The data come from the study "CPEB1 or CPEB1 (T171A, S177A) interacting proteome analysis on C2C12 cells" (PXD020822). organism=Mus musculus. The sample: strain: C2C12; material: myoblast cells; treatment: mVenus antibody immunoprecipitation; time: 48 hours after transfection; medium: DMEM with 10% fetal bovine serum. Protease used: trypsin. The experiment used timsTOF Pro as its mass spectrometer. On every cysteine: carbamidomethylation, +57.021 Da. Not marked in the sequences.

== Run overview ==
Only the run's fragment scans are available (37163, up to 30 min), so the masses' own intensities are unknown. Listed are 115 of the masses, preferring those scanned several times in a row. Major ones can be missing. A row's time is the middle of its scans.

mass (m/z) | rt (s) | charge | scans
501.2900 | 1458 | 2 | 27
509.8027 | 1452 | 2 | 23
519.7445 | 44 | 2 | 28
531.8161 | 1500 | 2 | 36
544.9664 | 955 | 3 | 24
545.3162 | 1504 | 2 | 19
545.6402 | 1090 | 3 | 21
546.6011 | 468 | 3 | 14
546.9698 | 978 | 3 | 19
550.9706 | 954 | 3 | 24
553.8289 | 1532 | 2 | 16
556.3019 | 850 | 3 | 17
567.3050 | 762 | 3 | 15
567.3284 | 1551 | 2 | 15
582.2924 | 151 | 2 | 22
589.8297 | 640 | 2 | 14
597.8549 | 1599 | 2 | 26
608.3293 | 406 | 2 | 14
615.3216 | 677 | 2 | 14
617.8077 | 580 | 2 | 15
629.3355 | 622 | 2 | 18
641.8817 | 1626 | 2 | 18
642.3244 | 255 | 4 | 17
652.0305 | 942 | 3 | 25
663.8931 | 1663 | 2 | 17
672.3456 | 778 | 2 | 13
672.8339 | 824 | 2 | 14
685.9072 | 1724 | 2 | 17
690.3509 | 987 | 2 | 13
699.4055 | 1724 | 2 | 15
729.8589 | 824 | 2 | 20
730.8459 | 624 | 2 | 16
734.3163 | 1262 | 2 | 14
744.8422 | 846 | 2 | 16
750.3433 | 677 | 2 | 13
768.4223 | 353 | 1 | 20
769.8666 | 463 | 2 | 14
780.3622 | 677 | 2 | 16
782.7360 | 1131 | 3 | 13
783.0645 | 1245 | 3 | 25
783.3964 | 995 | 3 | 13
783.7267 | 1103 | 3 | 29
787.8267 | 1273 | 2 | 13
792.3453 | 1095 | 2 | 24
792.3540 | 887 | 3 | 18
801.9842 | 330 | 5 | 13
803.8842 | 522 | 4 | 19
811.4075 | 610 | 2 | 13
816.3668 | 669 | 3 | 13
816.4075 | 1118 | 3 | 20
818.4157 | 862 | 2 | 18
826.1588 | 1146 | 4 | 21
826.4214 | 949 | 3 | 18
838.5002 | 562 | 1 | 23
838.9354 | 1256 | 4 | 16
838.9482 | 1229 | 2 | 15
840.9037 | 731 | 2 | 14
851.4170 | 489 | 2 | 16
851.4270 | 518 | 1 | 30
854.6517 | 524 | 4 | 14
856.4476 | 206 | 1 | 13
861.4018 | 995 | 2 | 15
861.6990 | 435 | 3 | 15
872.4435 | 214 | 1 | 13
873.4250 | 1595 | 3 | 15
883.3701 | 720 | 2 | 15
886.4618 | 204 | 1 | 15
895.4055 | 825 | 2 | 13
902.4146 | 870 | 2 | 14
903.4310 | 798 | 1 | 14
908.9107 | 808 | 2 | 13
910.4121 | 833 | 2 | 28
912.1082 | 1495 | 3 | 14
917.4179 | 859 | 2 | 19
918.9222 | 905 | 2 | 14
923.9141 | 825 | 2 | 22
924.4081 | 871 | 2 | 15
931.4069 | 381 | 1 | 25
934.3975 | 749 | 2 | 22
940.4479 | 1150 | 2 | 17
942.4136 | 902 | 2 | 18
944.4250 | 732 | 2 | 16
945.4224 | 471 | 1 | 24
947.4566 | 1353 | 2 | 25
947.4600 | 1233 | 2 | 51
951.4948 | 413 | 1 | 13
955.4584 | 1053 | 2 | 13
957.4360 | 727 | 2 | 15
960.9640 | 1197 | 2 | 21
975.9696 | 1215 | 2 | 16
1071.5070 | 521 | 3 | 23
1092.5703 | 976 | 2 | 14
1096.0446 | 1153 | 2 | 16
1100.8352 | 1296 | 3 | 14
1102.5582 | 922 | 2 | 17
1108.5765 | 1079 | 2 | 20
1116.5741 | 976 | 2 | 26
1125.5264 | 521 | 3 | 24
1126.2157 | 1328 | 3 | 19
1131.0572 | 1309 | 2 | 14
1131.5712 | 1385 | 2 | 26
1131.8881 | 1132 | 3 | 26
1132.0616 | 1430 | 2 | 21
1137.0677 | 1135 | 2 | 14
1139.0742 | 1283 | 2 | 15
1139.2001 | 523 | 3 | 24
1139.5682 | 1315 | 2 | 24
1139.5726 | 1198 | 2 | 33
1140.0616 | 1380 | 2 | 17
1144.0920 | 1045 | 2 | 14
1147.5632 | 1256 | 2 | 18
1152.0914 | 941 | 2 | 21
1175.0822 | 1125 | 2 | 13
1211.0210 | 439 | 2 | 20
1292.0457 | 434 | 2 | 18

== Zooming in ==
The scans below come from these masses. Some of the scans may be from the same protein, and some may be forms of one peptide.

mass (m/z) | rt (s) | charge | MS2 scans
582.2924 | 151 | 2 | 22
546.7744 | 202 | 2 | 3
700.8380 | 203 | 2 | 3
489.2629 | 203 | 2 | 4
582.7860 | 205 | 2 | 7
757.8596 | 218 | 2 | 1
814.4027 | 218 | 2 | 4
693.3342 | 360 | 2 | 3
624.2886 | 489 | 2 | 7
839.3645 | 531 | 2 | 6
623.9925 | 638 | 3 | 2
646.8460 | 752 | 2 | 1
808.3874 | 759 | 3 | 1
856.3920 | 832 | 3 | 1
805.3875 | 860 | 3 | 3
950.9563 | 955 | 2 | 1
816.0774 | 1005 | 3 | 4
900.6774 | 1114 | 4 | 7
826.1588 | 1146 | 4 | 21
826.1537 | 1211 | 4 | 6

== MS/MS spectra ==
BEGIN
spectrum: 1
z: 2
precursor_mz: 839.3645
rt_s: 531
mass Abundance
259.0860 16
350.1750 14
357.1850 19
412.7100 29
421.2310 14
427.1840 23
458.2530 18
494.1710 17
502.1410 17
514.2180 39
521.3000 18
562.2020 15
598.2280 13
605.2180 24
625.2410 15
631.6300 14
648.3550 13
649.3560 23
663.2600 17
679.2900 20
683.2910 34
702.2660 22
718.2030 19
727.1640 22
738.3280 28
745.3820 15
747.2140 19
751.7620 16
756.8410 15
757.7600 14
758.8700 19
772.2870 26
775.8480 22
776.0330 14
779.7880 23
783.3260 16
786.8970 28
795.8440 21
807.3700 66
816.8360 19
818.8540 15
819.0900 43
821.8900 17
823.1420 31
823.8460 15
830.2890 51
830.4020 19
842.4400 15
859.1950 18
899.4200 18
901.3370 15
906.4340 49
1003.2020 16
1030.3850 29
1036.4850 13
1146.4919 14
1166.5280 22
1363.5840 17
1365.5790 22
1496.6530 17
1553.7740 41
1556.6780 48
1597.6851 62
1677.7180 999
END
Putative peptide: SPEAEEEEEQVM[Oxidation]VR
Estimated probability: 0.90
Next best: none found
Source protein: Nestin (Nes, Q6P5H2)
What each peak is:
  421.2310 y_3
  648.3550 y_5
  906.4340 y_7
  795.8440 y_13++
  514.2180 b_5
  772.2870 b_7
  901.3370 b_8
  1030.3850 b_9
  842.4400 y_7-CH4SO
  1146.4919 y_9-H2O
  738.3280 y_12-H2O++
  625.2410 b_6-H2O
  807.3700 prec-CH4SO++
  1677.7180 prec

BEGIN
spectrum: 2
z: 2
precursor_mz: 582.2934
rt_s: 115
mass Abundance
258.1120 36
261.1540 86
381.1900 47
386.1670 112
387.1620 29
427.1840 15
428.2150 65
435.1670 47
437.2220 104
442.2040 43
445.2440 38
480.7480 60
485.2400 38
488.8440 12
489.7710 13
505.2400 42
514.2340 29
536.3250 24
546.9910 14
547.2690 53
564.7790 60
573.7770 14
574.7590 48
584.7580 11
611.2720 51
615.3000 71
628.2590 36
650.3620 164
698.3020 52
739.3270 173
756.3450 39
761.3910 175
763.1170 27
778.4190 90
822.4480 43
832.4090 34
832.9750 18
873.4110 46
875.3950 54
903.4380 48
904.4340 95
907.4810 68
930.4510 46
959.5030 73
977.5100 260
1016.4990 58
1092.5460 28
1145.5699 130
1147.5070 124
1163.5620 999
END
Putative peptide: ADAQQNKFNK
Estimated probability: 0.99
Next best: none found
Source protein: Immunoglobulin G-binding protein A (spa, P38507, Staphylococcus aureus), a common contaminant
What each peak is:
  261.1540 y_2
  536.3250 y_4
  650.3620 y_5
  778.4190 y_6
  977.5100 y_8
  1092.5460 y_9
  258.1120 b_3
  386.1670 b_4
  514.2340 b_5
  628.2590 b_6
  903.4380 b_8
  761.3910 y_6-NH3
  480.7480 y_8-NH3++
  739.3270 b_7-NH3
  573.7770 prec-NH3++
  442.2040 int(AQQN)

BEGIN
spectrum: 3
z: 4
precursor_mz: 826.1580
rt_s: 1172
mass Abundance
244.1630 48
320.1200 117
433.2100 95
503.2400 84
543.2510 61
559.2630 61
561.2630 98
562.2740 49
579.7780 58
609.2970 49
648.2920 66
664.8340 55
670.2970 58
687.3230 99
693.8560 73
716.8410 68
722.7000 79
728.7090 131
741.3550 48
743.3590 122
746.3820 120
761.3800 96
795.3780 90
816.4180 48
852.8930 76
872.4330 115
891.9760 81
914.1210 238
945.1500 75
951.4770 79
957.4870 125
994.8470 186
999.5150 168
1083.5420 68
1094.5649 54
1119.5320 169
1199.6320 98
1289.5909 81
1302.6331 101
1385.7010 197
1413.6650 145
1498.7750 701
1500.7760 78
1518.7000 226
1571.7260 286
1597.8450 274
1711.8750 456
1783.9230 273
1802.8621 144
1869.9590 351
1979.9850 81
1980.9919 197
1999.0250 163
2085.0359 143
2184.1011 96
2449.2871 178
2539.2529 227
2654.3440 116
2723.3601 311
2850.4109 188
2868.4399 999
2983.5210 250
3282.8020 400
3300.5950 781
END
Putative peptide: N[Deamidated]GFIQSLKDDPSQSANVLGEAQKLNDSQAPK picked at isotope +1
Estimated probability: 0.90
Next best: none found
Source protein: Immunoglobulin G-binding protein A (spa, P38507, Staphylococcus aureus), a common contaminant
What each peak is:
  244.1630 y_2
  872.4330 y_8
  1199.6320 y_11
  664.8340 y_12++
  1385.7010 y_13
  1498.7750 y_14
  1597.8450 y_15
  1711.8750 y_16
  891.9760 y_17++
  1869.9590 y_18
  999.5150 y_19++
  2085.0359 y_20
  914.1210 y_26+++
  2868.4399 y_27
  320.1200 b_3
  433.2100 b_4
  561.2630 b_5
  648.2920 b_6
  761.3800 b_7
  1119.5320 b_10
  1518.7000 b_14
  795.3780 b_15++
  1802.8621 b_17
  741.3550 y_7-H2O
  1979.9850 y_19-H2O
  1980.9919 y_19-NH3
  2723.3601 y_26-NH3
  2850.4109 y_27-H2O
  543.2510 b_5-H2O
  743.3590 b_7-H2O
  1413.6650 b_13-H2O
  1571.7260 b_15-H2O

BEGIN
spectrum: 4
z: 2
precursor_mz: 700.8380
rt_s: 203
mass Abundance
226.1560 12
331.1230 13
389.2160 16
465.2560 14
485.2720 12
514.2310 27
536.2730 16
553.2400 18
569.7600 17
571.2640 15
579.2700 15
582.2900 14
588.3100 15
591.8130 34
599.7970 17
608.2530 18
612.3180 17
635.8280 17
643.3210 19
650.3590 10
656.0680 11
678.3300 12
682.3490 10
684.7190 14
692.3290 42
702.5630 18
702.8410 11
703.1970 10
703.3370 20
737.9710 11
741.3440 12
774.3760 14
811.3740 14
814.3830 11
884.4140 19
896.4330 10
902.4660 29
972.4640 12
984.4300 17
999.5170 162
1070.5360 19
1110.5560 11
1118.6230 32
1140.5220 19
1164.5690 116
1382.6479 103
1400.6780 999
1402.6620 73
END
Putative peptide: DSQAPKADAQQNK
Estimated probability: 0.99
Next best: none found
Source protein: Immunoglobulin G-binding protein A (spa, P38507, Staphylococcus aureus), a common contaminant
What each peak is:
  389.2160 y_3
  588.3100 y_5
  703.3370 y_6
  774.3760 y_7
  902.4660 y_8
  999.5170 y_9
  643.3210 y_12++
  331.1230 b_3
  884.4140 b_9
  1140.5220 b_11
  692.3290 prec-NH3++
  1400.6780 prec

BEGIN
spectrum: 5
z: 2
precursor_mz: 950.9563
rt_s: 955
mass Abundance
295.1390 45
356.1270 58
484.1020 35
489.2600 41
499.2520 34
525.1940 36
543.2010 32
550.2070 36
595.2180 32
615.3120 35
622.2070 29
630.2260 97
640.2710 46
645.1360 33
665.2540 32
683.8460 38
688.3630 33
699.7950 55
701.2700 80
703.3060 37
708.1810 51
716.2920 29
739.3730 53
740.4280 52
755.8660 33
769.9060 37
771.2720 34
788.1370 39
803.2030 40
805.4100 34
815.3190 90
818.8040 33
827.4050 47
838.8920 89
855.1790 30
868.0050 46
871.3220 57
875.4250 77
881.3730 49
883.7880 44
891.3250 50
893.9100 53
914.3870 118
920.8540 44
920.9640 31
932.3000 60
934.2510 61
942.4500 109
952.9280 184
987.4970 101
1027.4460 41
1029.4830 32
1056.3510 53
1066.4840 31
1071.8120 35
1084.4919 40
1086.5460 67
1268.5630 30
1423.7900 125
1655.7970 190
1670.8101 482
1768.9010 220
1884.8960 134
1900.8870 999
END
Putative peptide: DDPSQSANVLGEAQKLND
Estimated probability: 0.90
Next best: none found
Source protein: Immunoglobulin G-binding protein A (spa, P38507, Staphylococcus aureus), a common contaminant
What each peak is:
  489.2600 y_4
  688.3630 y_6
  987.4970 y_9
  1670.8101 y_16
  543.2010 b_5
  630.2260 b_6
  701.2700 b_7
  815.3190 b_8
  914.3870 b_9
  1027.4460 b_10
  1084.4919 b_11
  827.4050 b_16++
  525.1940 b_5-H2O
  1066.4840 b_11-H2O
  875.4250 b_17-H2O++
  942.4500 prec-NH3++
  1900.8870 prec

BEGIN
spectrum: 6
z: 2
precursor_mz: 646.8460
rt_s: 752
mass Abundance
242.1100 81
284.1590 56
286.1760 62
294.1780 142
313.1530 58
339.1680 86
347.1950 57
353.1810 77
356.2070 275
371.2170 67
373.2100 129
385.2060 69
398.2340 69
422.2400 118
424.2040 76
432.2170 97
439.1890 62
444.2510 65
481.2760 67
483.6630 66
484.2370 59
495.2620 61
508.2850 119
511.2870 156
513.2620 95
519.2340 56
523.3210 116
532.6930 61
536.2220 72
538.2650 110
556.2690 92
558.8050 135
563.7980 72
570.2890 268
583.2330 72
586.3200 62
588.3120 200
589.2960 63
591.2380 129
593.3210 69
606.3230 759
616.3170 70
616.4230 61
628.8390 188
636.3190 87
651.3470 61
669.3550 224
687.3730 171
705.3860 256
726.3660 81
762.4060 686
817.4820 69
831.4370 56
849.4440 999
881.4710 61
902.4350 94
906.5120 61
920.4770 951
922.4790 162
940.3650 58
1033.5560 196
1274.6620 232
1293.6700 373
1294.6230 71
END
Putative peptide: ASTLASGVPSQFK
Estimated probability: 0.75
Next best: none found
What each peak is:
  294.1780 y_2
  422.2400 y_3
  606.3230 y_5
  705.3860 y_6
  762.4060 y_7
  849.4440 y_8
  920.4770 y_9
  1033.5560 y_10
  373.2100 b_4
  444.2510 b_5
  687.3730 b_8
  588.3120 y_5-H2O
  589.2960 y_5-NH3
  831.4370 y_8-H2O
  508.2850 y_10-H2O++
  558.8050 y_11-H2O++
  242.1100 b_3-H2O
  513.2620 b_6-H2O
  570.2890 b_7-H2O
  669.3550 b_8-H2O
  284.1590 int(VPS)
  286.1760 int(TLA)

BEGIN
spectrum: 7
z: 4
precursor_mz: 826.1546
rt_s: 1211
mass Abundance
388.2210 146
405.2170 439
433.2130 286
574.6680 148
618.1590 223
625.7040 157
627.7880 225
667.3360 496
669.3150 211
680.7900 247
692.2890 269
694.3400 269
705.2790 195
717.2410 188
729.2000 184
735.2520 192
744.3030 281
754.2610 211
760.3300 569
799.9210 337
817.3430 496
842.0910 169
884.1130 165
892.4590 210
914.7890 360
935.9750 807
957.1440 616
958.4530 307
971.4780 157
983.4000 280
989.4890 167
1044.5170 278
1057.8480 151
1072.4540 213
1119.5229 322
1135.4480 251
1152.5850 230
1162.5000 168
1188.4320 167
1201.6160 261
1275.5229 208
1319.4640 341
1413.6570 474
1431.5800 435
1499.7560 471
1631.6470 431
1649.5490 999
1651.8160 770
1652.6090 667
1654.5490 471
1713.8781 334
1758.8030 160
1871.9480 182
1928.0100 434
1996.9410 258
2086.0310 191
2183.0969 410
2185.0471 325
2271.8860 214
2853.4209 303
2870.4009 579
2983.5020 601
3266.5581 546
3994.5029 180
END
Putative peptide: N[Deamidated]GFIQSLKDDPSQSANVLGEAQ[Deamidated]KLNDSQAPK
Estimated probability: 0.20
Next best: N[Deamidated]GFIQSLKDDPSQSANVLGEAQKLN[Deamidated]DSQAPK (0.20); N[Deamidated]GFIQSLKDDPSQSANVLGEAQKLNDSQ[Deamidated]APK (0.15)
Positional isomers that this scan does not fully resolve.
Source protein: Immunoglobulin G-binding protein A (spa, P38507, Staphylococcus aureus), a common contaminant, if the peptide is right
What each peak is (best match):
  1499.7560 y_14
  799.9210 y_15++
  892.4590 y_17++
  935.9750 y_18++
  2086.0310 y_20
  2183.0969 y_21
  957.1440 y_27+++
  433.2130 b_4
  1119.5229 b_10
  1413.6570 b_13-H2O

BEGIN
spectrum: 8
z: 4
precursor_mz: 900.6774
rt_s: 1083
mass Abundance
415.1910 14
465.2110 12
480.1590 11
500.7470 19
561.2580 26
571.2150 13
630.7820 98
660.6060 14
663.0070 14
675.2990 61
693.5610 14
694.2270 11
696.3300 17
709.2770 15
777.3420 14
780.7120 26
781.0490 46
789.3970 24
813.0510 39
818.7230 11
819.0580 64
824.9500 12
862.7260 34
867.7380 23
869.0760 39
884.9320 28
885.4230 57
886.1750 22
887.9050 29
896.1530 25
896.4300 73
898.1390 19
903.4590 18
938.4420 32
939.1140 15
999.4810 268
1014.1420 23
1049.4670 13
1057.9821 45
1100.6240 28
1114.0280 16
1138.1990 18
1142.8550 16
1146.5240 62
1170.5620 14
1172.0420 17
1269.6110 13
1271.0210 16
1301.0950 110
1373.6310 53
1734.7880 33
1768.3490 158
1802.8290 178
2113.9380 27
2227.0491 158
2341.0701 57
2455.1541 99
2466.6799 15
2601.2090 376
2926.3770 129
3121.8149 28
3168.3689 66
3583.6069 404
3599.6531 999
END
Putative peptide: ADAQQNKFNKDQQSAFYEILNM[Oxidation]PNLNEEQR
Estimated probability: 0.90
Next best: none found
Source protein: Immunoglobulin G-binding protein A (spa, P38507, Staphylococcus aureus), a common contaminant
What each peak is:
  561.2580 y_4
  675.2990 y_5
  999.4810 y_8
  1146.5240 y_9
  630.7820 y_10++
  1373.6310 y_11
  2455.1541 y_20
  2113.9380 b_18
  2227.0491 b_19
  1114.0280 b_19++
  1170.5620 b_20++
  780.7120 b_20+++
  818.7230 b_21+++
  2601.2090 b_22
  1301.0950 b_22++
  867.7380 b_22+++
  415.1910 y_3-NH3
  885.4230 b_8-H2O
  896.4300 prec-NH3++++
  3599.6531 prec
  781.0490 b_20+++ iso1

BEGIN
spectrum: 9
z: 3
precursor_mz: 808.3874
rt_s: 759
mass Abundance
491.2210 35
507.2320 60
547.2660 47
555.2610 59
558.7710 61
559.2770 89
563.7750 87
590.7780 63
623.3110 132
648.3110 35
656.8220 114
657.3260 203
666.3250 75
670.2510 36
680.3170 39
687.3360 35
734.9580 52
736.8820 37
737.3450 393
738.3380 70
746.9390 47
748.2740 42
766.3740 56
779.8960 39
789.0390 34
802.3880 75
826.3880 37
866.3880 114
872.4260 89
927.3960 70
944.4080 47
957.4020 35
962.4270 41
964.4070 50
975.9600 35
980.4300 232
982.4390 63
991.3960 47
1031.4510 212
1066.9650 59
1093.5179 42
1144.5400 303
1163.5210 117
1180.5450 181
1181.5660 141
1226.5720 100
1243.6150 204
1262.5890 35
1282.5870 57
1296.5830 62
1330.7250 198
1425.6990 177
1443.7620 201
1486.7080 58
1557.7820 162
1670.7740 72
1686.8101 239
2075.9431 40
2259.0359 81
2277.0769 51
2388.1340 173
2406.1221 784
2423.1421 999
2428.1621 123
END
Putative peptide: SLDKENQESLVSLNEGGM[Oxidation]ETVK
Estimated probability: 0.99
Next best: none found
Source protein: Nestin (Nes, Q6P5H2)
What each peak is:
  623.3110 y_5
  680.3170 y_6
  737.3450 y_7
  866.3880 y_8
  980.4300 y_9
  1093.5179 y_10
  547.2660 y_10++
  1180.5450 y_11
  590.7780 y_11++
  687.3360 b_6
  1031.4510 b_9
  1144.5400 b_10
  1243.6150 b_11
  1557.7820 b_14
  1686.8101 b_15
  872.4260 b_16++
  2277.0769 b_21
  962.4270 y_9-H2O
  1163.5210 y_11-NH3
  1262.5890 y_12-NH3
  927.3960 b_8-NH3
  507.2320 b_9-H2O++
  563.7750 b_10-H2O++
  1226.5720 b_11-NH3
  656.8220 b_12-H2O++
  657.3260 b_12-NH3++
  1425.6990 b_13-H2O
  2259.0359 b_21-H2O
  802.3880 prec-H2O+++
  2423.1421 prec

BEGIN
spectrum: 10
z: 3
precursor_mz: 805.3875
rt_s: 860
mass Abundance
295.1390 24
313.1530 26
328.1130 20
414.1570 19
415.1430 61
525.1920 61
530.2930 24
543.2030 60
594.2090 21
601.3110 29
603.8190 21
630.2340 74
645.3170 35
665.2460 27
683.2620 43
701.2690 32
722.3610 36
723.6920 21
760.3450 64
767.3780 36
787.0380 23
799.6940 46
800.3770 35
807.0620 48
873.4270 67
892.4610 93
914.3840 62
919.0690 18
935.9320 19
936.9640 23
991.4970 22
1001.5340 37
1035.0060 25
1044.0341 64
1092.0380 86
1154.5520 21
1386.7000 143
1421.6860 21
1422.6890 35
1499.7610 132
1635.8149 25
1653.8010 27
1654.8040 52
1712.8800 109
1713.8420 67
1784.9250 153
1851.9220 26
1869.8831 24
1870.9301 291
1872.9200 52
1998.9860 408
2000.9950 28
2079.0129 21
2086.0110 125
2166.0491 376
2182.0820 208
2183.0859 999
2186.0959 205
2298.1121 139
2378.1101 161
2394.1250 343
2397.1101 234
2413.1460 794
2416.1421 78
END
Putative peptide: DDPSQSANVLGEAQKLN[Deamidated]DSQAPK picked at isotope +1
Estimated probability: 0.90
Next best: none found
Source protein: Immunoglobulin G-binding protein A (spa, P38507, Staphylococcus aureus), a common contaminant
What each peak is:
  530.2930 y_5
  645.3170 y_6
  760.3450 y_7
  873.4270 y_8
  1001.5340 y_9
  1386.7000 y_13
  1499.7610 y_14
  1712.8800 y_16
  892.4610 y_17++
  1870.9301 y_18
  1998.9860 y_19
  2086.0110 y_20
  2183.0859 y_21
  1092.0380 y_21++
  2298.1121 y_22
  328.1130 b_3
  415.1430 b_4
  543.2030 b_5
  630.2340 b_6
  701.2690 b_7
  914.3840 b_9
  1653.8010 b_16
  991.4970 y_19-NH3++
  1035.0060 y_20-NH3++
  2166.0491 y_21-NH3
  525.1920 b_5-H2O
  683.2620 b_7-H2O
  1635.8149 b_16-H2O
  2413.1460 prec
  1654.8040 b_16 iso1

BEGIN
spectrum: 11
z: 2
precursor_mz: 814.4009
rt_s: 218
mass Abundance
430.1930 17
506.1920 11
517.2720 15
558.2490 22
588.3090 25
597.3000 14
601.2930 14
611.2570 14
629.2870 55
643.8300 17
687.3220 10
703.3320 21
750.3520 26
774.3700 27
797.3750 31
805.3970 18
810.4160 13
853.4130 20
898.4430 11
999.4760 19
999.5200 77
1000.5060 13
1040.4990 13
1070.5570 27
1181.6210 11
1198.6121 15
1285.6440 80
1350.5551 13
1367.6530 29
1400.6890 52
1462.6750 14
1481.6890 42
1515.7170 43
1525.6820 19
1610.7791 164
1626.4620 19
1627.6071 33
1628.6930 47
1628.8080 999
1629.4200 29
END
Relative to scan 4, this peptide measures about 227.13 Da heavier. Recurring here: scan 4's y_5, y_6, y_7 and y_9. Moved by the same mass: that scan's b_3 to 558.2490 (b_5 here), b_11 to 1367.6530 (b_13 here).
Putative peptide: LNDSQAPKADAQQNK
Estimated probability: 0.99
Next best: none found
Source protein: Immunoglobulin G-binding protein A (spa, P38507, Staphylococcus aureus), a common contaminant
What each peak is:
  517.2720 y_4
  588.3090 y_5
  703.3320 y_6
  774.3700 y_7
  999.5200 y_9
  1070.5570 y_10
  1198.6121 y_11
  1285.6440 y_12
  430.1930 b_4
  558.2490 b_5
  629.2870 b_6
  1040.4990 b_10
  1367.6530 b_13
  1481.6890 b_14
  601.2930 a_6
  805.3970 prec-H2O++

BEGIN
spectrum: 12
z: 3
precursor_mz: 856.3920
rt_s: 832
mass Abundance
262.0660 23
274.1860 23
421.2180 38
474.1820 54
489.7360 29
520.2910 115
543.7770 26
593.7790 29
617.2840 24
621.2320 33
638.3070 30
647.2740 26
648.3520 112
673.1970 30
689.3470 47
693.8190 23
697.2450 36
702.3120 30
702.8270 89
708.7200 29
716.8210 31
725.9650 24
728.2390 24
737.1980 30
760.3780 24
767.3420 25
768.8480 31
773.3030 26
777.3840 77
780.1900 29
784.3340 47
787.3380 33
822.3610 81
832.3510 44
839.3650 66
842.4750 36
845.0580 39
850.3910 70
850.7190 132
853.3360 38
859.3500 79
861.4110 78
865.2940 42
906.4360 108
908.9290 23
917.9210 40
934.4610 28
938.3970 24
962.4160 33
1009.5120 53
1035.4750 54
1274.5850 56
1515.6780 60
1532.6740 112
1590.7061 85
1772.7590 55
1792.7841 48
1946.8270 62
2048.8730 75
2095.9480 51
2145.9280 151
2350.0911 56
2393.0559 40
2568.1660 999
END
Putative peptide: ESQEFLRSPEAEEEEEQVM[Oxidation]VR
Estimated probability: 0.99
Next best: none found
Source protein: Nestin (Nes, Q6P5H2)
What each peak is:
  274.1860 y_2
  421.2180 y_3
  520.2910 y_4
  648.3520 y_5
  777.3840 y_6
  906.4360 y_7
  1035.4750 y_8
  647.2740 y_10++
  1590.7061 y_13
  839.3650 y_14++
  474.1820 b_4
  1274.5850 b_11
  702.3120 b_12++
  1532.6740 b_13
  2393.0559 b_20
  760.3780 y_6-NH3
  787.3380 y_13-NH3++
  593.7790 b_10-NH3++
  693.8190 b_12-NH3++
  1515.6780 b_13-NH3
  822.3610 b_14-H2O++
  1772.7590 b_15-H2O
  850.3910 prec-H2O+++
  850.7190 prec-NH3+++

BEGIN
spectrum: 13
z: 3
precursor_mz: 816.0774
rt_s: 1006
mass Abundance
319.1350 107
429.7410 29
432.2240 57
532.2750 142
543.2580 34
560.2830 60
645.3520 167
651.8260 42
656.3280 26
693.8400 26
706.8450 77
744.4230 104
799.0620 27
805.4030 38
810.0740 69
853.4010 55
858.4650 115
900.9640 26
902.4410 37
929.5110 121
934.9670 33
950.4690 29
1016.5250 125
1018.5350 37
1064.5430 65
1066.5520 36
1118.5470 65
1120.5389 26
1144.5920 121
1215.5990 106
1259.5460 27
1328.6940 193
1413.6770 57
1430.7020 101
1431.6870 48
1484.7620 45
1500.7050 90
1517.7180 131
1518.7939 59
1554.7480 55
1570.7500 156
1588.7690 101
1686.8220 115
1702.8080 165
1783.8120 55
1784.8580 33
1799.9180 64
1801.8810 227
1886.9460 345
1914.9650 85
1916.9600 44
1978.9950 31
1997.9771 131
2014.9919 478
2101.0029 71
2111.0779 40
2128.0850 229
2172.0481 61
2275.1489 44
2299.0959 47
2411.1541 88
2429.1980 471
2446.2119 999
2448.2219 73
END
Putative peptide: NGFIQSLKDDPSQSANVLGEAQK
Estimated probability: 0.99
Next best: none found
Source protein: Immunoglobulin G-binding protein A (spa, P38507, Staphylococcus aureus), a common contaminant
What each peak is:
  532.2750 y_5
  645.3520 y_6
  744.4230 y_7
  858.4650 y_8
  429.7410 y_8++
  929.5110 y_9
  1016.5250 y_10
  1144.5920 y_11
  1328.6940 y_13
  1686.8220 y_16
  1799.9180 y_17
  1886.9460 y_18
  2014.9919 y_19
  2128.0850 y_20
  1064.5430 y_20++
  2275.1489 y_21
  319.1350 b_3
  432.2240 b_4
  560.2830 b_5
  1118.5470 b_10
  1215.5990 b_11
  651.8260 b_12++
  1430.7020 b_13
  1517.7180 b_14
  1588.7690 b_15
  1702.8080 b_16
  1801.8810 b_17
  1914.9650 b_18
  2101.0029 b_20
  2172.0481 b_21
  656.3280 y_13-NH3++
  934.9670 y_18-H2O++
  1997.9771 y_19-NH3
  2111.0779 y_20-NH3
  543.2580 b_5-NH3
  1413.6770 b_13-NH3
  706.8450 b_13-H2O++
  1500.7050 b_14-NH3
  1570.7500 b_15-H2O
  1784.8580 b_17-NH3
  810.0740 prec-H2O+++
  2446.2119 prec

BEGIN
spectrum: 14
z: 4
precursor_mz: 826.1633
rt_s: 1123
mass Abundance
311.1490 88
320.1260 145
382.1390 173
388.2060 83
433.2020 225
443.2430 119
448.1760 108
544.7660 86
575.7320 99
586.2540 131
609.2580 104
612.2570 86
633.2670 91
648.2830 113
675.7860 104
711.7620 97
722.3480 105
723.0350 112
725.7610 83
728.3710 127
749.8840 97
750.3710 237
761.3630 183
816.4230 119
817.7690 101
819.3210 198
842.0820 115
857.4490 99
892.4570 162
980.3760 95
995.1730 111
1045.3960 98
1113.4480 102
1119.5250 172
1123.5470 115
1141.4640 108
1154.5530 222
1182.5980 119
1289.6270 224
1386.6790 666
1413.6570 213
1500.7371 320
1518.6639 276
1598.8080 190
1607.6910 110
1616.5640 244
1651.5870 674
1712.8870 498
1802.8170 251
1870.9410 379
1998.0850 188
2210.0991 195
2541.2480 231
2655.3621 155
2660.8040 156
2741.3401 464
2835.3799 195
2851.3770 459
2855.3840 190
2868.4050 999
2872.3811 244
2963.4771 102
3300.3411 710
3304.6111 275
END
Putative peptide: N[Deamidated]GFIQSLKDDPSQSANVLGEAQ[Deamidated]KLNDSQAPK
Estimated probability: 0.30
Next best: N[Deamidated]GFIQSLKDDPSQSANVLGEAQKLN[Deamidated]DSQAPK (0.25); N[Deamidated]GFIQSLKDDPSQSANVLGEAQKLNDSQ[Deamidated]APK (0.20)
Positional isomers that this scan does not fully resolve.
Source protein: Immunoglobulin G-binding protein A (spa, P38507, Staphylococcus aureus), a common contaminant, if the peptide is right
What each peak is (best match):
  1386.6790 y_13
  750.3710 y_14++
  1598.8080 y_15
  1712.8870 y_16
  892.4570 y_17++
  1870.9410 y_18
  728.3710 y_21+++
  2541.2480 y_24
  2741.3401 y_26
  320.1260 b_3
  433.2020 b_4
  648.2830 b_6
  1119.5250 b_10
  1802.8170 b_17
  1182.5980 y_11-H2O
  2851.3770 y_27-H2O
  1413.6570 b_13-H2O

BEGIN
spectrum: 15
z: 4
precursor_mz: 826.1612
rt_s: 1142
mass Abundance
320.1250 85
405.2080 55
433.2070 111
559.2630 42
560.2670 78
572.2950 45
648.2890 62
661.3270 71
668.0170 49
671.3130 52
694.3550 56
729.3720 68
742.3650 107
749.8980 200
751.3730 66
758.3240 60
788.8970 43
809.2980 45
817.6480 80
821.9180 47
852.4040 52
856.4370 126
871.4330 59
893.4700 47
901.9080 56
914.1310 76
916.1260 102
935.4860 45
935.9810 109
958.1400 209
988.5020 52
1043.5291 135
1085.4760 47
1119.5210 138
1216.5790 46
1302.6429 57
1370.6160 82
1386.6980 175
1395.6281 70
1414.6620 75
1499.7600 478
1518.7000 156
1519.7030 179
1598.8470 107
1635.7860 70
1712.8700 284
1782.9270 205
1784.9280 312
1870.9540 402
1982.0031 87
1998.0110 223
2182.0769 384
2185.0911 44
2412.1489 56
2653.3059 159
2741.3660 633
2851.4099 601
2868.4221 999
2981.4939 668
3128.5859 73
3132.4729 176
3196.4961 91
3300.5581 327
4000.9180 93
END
Putative peptide: N[Deamidated]GFIQSLKDDPSQSANVLGEAQKLN[Deamidated]DSQAPK
Estimated probability: 0.30
Next best: N[Deamidated]GFIQSLKDDPSQSANVLGEAQ[Deamidated]KLNDSQAPK (0.30); N[Deamidated]GFIQSLKDDPSQSANVLGEAQKLNDSQ[Deamidated]APK (0.25)
Positional isomers that this scan does not fully resolve.
Source protein: Immunoglobulin G-binding protein A (spa, P38507, Staphylococcus aureus), a common contaminant, if the peptide is right
What each peak is (best match):
  1386.6980 y_13
  1499.7600 y_14
  1598.8470 y_15
  1712.8700 y_16
  1870.9540 y_18
  935.9810 y_18++
  1043.5291 y_20++
  2741.3660 y_26
  320.1250 b_3
  433.2070 b_4
  648.2890 b_6
  1119.5210 b_10
  560.2670 b_10++
  1216.5790 b_11
  1518.7000 b_14
  852.4040 b_16++
  1982.0031 y_19-NH3
  2851.4099 y_27-H2O
  1414.6620 b_13-NH3
  2412.1489 b_23-NH3
  821.9180 prec-NH3++++
  1519.7030 b_14 iso1

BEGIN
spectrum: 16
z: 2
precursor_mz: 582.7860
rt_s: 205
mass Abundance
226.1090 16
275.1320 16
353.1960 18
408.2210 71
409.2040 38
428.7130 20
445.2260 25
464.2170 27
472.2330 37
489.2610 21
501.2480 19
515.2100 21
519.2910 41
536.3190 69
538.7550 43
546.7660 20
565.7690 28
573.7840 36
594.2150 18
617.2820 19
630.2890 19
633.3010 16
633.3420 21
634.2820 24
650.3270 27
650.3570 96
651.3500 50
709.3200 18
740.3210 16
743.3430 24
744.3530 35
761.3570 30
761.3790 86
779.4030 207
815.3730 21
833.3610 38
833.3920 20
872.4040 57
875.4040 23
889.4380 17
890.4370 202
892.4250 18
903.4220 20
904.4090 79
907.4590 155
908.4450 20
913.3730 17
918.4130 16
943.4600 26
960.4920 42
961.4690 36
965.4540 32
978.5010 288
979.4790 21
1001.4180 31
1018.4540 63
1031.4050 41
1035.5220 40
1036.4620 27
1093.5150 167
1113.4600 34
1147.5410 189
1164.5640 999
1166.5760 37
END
Against scan 2, this peptide measures about 0.99 Da heavier. The peaks in common include that scan's y_4 and y_5. Shifted by that mass: that scan's b_5 to 515.2100, b_8 to 904.4090, y_6 to 779.4030, y_8 to 978.5010, y_9 to 1093.5150.
Putative peptide: ADAQQ[Deamidated]NKFNK
Estimated probability: 0.95
Next best: none found
Source protein: Immunoglobulin G-binding protein A (spa, P38507, Staphylococcus aureus), a common contaminant
What each peak is:
  408.2210 y_3
  536.3190 y_4
  650.3570 y_5
  779.4030 y_6
  907.4590 y_7
  978.5010 y_8
  1093.5150 y_9
  515.2100 b_5
  904.4090 b_8
  1018.4540 b_9
  519.2910 y_4-NH3
  633.3420 y_5-NH3
  890.4370 y_7-NH3
  961.4690 y_8-NH3
  538.7550 y_9-NH3++
  740.3210 b_7-NH3
  1001.4180 b_9-NH3
  573.7840 prec-H2O++
  1164.5640 prec

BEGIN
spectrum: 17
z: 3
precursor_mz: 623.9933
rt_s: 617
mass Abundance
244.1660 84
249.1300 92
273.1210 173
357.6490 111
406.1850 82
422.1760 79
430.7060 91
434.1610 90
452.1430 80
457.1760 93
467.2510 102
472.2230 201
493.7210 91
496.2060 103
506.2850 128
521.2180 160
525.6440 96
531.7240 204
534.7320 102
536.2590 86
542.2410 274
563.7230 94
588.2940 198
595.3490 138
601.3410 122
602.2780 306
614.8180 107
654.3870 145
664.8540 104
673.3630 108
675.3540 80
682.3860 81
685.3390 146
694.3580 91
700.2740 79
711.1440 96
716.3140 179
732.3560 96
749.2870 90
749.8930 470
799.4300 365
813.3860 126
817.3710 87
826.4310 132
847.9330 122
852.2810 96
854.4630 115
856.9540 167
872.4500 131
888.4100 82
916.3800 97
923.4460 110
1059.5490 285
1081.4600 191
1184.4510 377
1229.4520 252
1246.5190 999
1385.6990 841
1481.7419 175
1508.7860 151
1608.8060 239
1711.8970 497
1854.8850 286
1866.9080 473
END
Putative peptide: SANVLGEAQKLNDSQAPK
Estimated probability: 0.90
Next best: none found
Source protein: Immunoglobulin G-binding protein A (spa, P38507, Staphylococcus aureus), a common contaminant
What each peak is:
  244.1660 y_2
  872.4500 y_8
  664.8540 y_12++
  1385.6990 y_13
  749.8930 y_14++
  799.4300 y_15++
  1711.8970 y_16
  273.1210 b_3
  1481.7419 y_14-NH3
  847.9330 y_16-NH3++
  1608.8060 b_16-H2O

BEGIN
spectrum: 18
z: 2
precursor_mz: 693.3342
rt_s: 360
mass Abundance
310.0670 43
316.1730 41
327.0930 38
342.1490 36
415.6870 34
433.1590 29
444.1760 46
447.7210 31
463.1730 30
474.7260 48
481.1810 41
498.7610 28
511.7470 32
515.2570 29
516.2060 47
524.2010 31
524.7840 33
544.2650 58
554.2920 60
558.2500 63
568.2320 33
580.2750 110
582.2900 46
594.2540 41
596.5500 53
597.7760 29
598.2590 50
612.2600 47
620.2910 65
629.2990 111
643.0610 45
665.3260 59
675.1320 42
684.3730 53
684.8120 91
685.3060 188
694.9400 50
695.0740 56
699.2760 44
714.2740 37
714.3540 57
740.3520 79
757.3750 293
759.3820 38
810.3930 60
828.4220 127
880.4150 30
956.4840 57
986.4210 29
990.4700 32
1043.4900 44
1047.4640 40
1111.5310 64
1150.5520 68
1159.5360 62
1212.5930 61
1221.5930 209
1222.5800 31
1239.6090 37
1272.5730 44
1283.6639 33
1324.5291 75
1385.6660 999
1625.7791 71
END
Compared with scan 11, this peptide measures about 242.13 Da lighter. Recurring here: scan 11's b_5 and b_6. Moved by the same mass: scan 11's y_9 to 757.3750 (y_7 here), y_10 to 828.4220 (y_8 here), y_11 to 956.4840 (y_9 here).
Putative peptide: LNDSQAPKADAQQ
Estimated probability: 0.99
Next best: none found
Source protein: Immunoglobulin G-binding protein A (spa, P38507, Staphylococcus aureus), a common contaminant
What each peak is:
  757.3750 y_7
  828.4220 y_8
  956.4840 y_9
  1272.5730 y_12
  558.2500 b_5
  629.2990 b_6
  1111.5310 b_11
  1239.6090 b_12
  620.2910 b_12++
  444.1760 y_4-NH3
  740.3520 y_7-NH3
  612.2600 b_6-NH3
  511.7470 b_10-H2O++
  1221.5930 b_12-H2O
  1222.5800 b_12-NH3
  684.8120 prec-NH3++
  1385.6660 prec

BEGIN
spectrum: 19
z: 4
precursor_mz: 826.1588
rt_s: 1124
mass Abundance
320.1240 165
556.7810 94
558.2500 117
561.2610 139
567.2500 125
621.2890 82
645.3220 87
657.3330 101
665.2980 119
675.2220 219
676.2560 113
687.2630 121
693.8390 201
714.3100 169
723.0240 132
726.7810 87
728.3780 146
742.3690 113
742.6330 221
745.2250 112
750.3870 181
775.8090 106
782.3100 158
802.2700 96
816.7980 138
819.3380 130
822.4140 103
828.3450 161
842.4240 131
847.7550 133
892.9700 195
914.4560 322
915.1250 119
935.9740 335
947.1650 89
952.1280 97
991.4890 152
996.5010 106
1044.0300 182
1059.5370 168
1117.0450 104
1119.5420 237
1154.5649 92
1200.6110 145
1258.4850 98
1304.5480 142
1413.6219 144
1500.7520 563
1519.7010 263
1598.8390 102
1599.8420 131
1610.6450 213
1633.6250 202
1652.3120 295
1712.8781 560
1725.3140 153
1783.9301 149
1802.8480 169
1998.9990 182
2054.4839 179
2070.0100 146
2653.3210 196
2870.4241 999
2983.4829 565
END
Putative peptide: N[Deamidated]GFIQSLKDDPSQSANVLGEAQKLN[Deamidated]DSQAPK
Estimated probability: 0.55
Next best: N[Deamidated]GFIQSLKDDPSQSANVLGEAQ[Deamidated]KLNDSQAPK (0.35)
Positional isomers that this scan does not fully resolve.
Source protein: Immunoglobulin G-binding protein A (spa, P38507, Staphylococcus aureus), a common contaminant
What each peak is (best match):
  645.3220 y_6
  1200.6110 y_11
  693.8390 y_13++
  750.3870 y_14++
  1598.8390 y_15
  1712.8781 y_16
  1783.9301 y_17
  935.9740 y_18++
  1998.9990 y_19
  728.3780 y_21+++
  847.7550 y_24+++
  914.4560 y_26+++
  320.1240 b_3
  561.2610 b_5
  1119.5420 b_10
  1802.8480 b_17
  556.7810 y_10-NH3++
  991.4890 y_19-NH3++
  1599.8420 y_15 iso1

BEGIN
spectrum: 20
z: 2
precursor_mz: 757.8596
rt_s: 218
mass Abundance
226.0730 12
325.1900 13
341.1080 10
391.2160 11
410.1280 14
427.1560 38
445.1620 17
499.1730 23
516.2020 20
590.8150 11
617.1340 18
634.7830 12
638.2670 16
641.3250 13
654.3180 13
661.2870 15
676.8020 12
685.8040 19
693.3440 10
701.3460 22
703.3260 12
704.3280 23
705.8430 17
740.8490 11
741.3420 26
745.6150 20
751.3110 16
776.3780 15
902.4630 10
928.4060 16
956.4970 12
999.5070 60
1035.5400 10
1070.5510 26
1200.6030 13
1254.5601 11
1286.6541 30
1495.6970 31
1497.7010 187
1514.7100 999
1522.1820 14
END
Relative to scan 11, the neutral mass is about 113.08 Da lighter. Recurring here: scan 11's y_6, y_9 and y_10. Shifted by that mass: scan 11's b_5 to 445.1620 (b_4 here), b_6 to 516.2020 (b_5 here), b_13 to 1254.5601 (b_12 here).
Putative peptide: NDSQAPKADAQQNK
Estimated probability: 0.90
Next best: none found
Source protein: Immunoglobulin G-binding protein A (spa, P38507, Staphylococcus aureus), a common contaminant
What each peak is:
  703.3260 y_6
  902.4630 y_8
  999.5070 y_9
  1070.5510 y_10
  445.1620 b_4
  516.2020 b_5
  741.3420 b_7
  1254.5601 b_12
  590.8150 y_11-H2O++
  427.1560 b_4-H2O
  499.1730 b_5-NH3
  1514.7100 prec

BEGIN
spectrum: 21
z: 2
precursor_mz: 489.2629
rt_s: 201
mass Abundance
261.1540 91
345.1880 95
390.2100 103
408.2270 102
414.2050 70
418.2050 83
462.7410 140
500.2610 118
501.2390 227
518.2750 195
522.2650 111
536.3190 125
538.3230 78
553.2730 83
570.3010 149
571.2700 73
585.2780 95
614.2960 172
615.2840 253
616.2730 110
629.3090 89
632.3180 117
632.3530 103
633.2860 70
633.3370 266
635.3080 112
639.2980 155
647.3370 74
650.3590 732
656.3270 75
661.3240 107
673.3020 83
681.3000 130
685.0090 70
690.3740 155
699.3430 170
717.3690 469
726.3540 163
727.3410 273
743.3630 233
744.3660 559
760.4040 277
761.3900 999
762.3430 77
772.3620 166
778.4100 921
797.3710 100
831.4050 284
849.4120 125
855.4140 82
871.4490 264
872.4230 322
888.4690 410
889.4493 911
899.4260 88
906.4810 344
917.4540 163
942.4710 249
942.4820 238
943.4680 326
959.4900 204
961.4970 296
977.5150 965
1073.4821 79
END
Compared with scan 2, this peptide measures about 186.06 Da lighter. Recurring here: that scan's y_2, y_4, y_5 and y_6. Shifted by that mass: that scan's b_8 to 717.3690 (b_6 here), y_9 to 906.4810 (y_7 here).
Putative peptide: AQQNKFNK
Estimated probability: 0.99
Next best: none found
Source protein: Immunoglobulin G-binding protein A (spa, P38507, Staphylococcus aureus), a common contaminant
What each peak is:
  261.1540 y_2
  408.2270 y_3
  536.3190 y_4
  650.3590 y_5
  778.4100 y_6
  906.4810 y_7
  570.3010 b_5
  717.3690 b_6
  831.4050 b_7
  633.3370 y_5-NH3
  761.3900 y_6-NH3
  889.4493 y_7-NH3
  553.2730 b_5-NH3
  977.5150 prec
  518.2750 int(QNKF)

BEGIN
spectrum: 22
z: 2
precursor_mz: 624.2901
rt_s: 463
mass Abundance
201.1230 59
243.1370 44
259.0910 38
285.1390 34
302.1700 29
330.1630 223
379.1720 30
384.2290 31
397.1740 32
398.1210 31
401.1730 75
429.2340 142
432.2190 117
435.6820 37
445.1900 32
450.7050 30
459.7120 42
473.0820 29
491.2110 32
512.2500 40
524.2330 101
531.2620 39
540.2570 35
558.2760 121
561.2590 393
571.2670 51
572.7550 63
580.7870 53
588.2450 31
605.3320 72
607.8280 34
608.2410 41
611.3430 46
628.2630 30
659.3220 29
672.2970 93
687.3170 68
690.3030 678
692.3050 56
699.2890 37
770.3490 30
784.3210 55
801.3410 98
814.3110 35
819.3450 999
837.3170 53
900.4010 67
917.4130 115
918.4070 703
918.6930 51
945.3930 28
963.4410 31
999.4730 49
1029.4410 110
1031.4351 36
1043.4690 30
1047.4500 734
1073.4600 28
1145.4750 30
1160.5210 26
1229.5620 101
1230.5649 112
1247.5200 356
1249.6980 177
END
Putative peptide: SLEVEEEEQR
Estimated probability: 0.99
Next best: none found
Source protein: Nestin (Nes, Q6P5H2)
What each peak is:
  432.2190 y_3
  561.2590 y_4
  690.3030 y_5
  819.3450 y_6
  918.4070 y_7
  459.7120 y_7++
  1047.4500 y_8
  524.2330 y_8++
  1160.5210 y_9
  201.1230 b_2
  330.1630 b_3
  429.2340 b_4
  558.2760 b_5
  687.3170 b_6
  945.3930 b_8
  1073.4600 b_9
  672.2970 y_5-H2O
  801.3410 y_6-H2O
  401.1730 y_6-H2O++
  900.4010 y_7-H2O
  450.7050 y_7-H2O++
  1029.4410 y_8-H2O
  540.2570 b_5-H2O
  302.1700 a_3
  659.3220 a_6
  917.4130 a_8
  259.0910 int(EE)

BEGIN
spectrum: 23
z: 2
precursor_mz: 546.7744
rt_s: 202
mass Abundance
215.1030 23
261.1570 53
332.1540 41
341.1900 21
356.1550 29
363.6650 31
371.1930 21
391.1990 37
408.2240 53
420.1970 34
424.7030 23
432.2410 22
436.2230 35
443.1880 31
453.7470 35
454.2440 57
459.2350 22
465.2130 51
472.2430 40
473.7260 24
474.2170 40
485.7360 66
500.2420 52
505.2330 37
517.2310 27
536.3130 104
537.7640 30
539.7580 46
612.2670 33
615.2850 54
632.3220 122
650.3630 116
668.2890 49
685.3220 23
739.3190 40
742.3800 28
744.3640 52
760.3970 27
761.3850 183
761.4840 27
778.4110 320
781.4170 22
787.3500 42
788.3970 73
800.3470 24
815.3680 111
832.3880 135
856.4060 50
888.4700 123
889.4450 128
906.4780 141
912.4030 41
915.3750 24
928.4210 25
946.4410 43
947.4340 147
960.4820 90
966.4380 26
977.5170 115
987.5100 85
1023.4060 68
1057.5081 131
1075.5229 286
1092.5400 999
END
Compared with scan 2, this peptide measures about 71.04 Da lighter. The peaks in common include that scan's y_2, y_4, y_5, y_6 and y_8. Shifted by that mass: that scan's b_5 to 443.1880 (b_4 here), b_8 to 832.3880 (b_7 here).
Putative peptide: DAQQNKFNK
Estimated probability: 0.99
Next best: none found
Source protein: Immunoglobulin G-binding protein A (spa, P38507, Staphylococcus aureus), a common contaminant
What each peak is:
  261.1570 y_2
  408.2240 y_3
  536.3130 y_4
  650.3630 y_5
  778.4110 y_6
  906.4780 y_7
  453.7470 y_7++
  977.5170 y_8
  443.1880 b_4
  685.3220 b_6
  832.3880 b_7
  946.4410 b_8
  473.7260 b_8++
  391.1990 y_3-NH3
  761.3850 y_6-NH3
  889.4450 y_7-NH3
  960.4820 y_8-NH3
  668.2890 b_6-NH3
  815.3680 b_7-NH3
  928.4210 b_8-H2O
  465.2130 b_8-NH3++
  537.7640 prec-H2O++
  1092.5400 prec

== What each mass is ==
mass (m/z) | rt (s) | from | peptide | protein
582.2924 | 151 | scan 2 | ADAQQNKFNK | spa of Staphylococcus aureus, a contaminant
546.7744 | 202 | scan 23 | DAQQNKFNK | spa of Staphylococcus aureus, a contaminant
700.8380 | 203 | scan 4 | DSQAPKADAQQNK | spa of Staphylococcus aureus, a contaminant
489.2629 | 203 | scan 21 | AQQNKFNK | spa of Staphylococcus aureus, a contaminant
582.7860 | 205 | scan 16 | ADAQQ[Deamidated]NKFNK | spa of Staphylococcus aureus, a contaminant
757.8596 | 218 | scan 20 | NDSQAPKADAQQNK | spa of Staphylococcus aureus, a contaminant
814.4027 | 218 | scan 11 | LNDSQAPKADAQQNK | spa of Staphylococcus aureus, a contaminant
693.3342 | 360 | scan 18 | LNDSQAPKADAQQ | spa of Staphylococcus aureus, a contaminant
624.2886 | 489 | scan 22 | SLEVEEEEQR | Nes
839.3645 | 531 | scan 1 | SPEAEEEEEQVM[Oxidation]VR | Nes
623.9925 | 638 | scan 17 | SANVLGEAQKLNDSQAPK | spa of Staphylococcus aureus, a contaminant
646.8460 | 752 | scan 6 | ASTLASGVPSQFK (uncertain) | -
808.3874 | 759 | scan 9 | SLDKENQESLVSLNEGGM[Oxidation]ETVK | Nes
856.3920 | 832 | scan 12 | ESQEFLRSPEAEEEEEQVM[Oxidation]VR | Nes
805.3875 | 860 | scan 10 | DDPSQSANVLGEAQKLN[Deamidated]DSQAPK picked at isotope +1 | spa of Staphylococcus aureus, a contaminant
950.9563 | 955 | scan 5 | DDPSQSANVLGEAQKLND | spa of Staphylococcus aureus, a contaminant
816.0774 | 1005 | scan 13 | NGFIQSLKDDPSQSANVLGEAQK | spa of Staphylococcus aureus, a contaminant
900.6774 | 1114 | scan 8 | ADAQQNKFNKDQQSAFYEILNM[Oxidation]PNLNEEQR | spa of Staphylococcus aureus, a contaminant
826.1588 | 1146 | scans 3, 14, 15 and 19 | N[Deamidated]GFIQSLKDDPSQSANVLGEAQKLNDSQAPK picked at isotope +1 | spa of Staphylococcus aureus, a contaminant
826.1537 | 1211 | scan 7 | N[Deamidated]GFIQSLKDDPSQSANVLGEAQ[Deamidated]KLNDSQAPK (only a guess) | spa of Staphylococcus aureus, a contaminant, if the peptide is right

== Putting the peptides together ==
- Scans 1, 9, 12 and 22: 4 peptides of Nestin (Nes, Q6P5H2). These scans cover residues 862-871, 956-976 and 1084-1105 of its 1864 residues.
- Scans 2, 3, 4, 5, 8, 10, 11, 13, 16, 17, 18, 19, 20, 21 and 23: 13 peptides of Immunoglobulin G-binding protein A (spa, P38507, Staphylococcus aureus), a common contaminant. These scans cover residues 62-122 of its 508 residues. Scans 7, 14 and 15 may belong here too.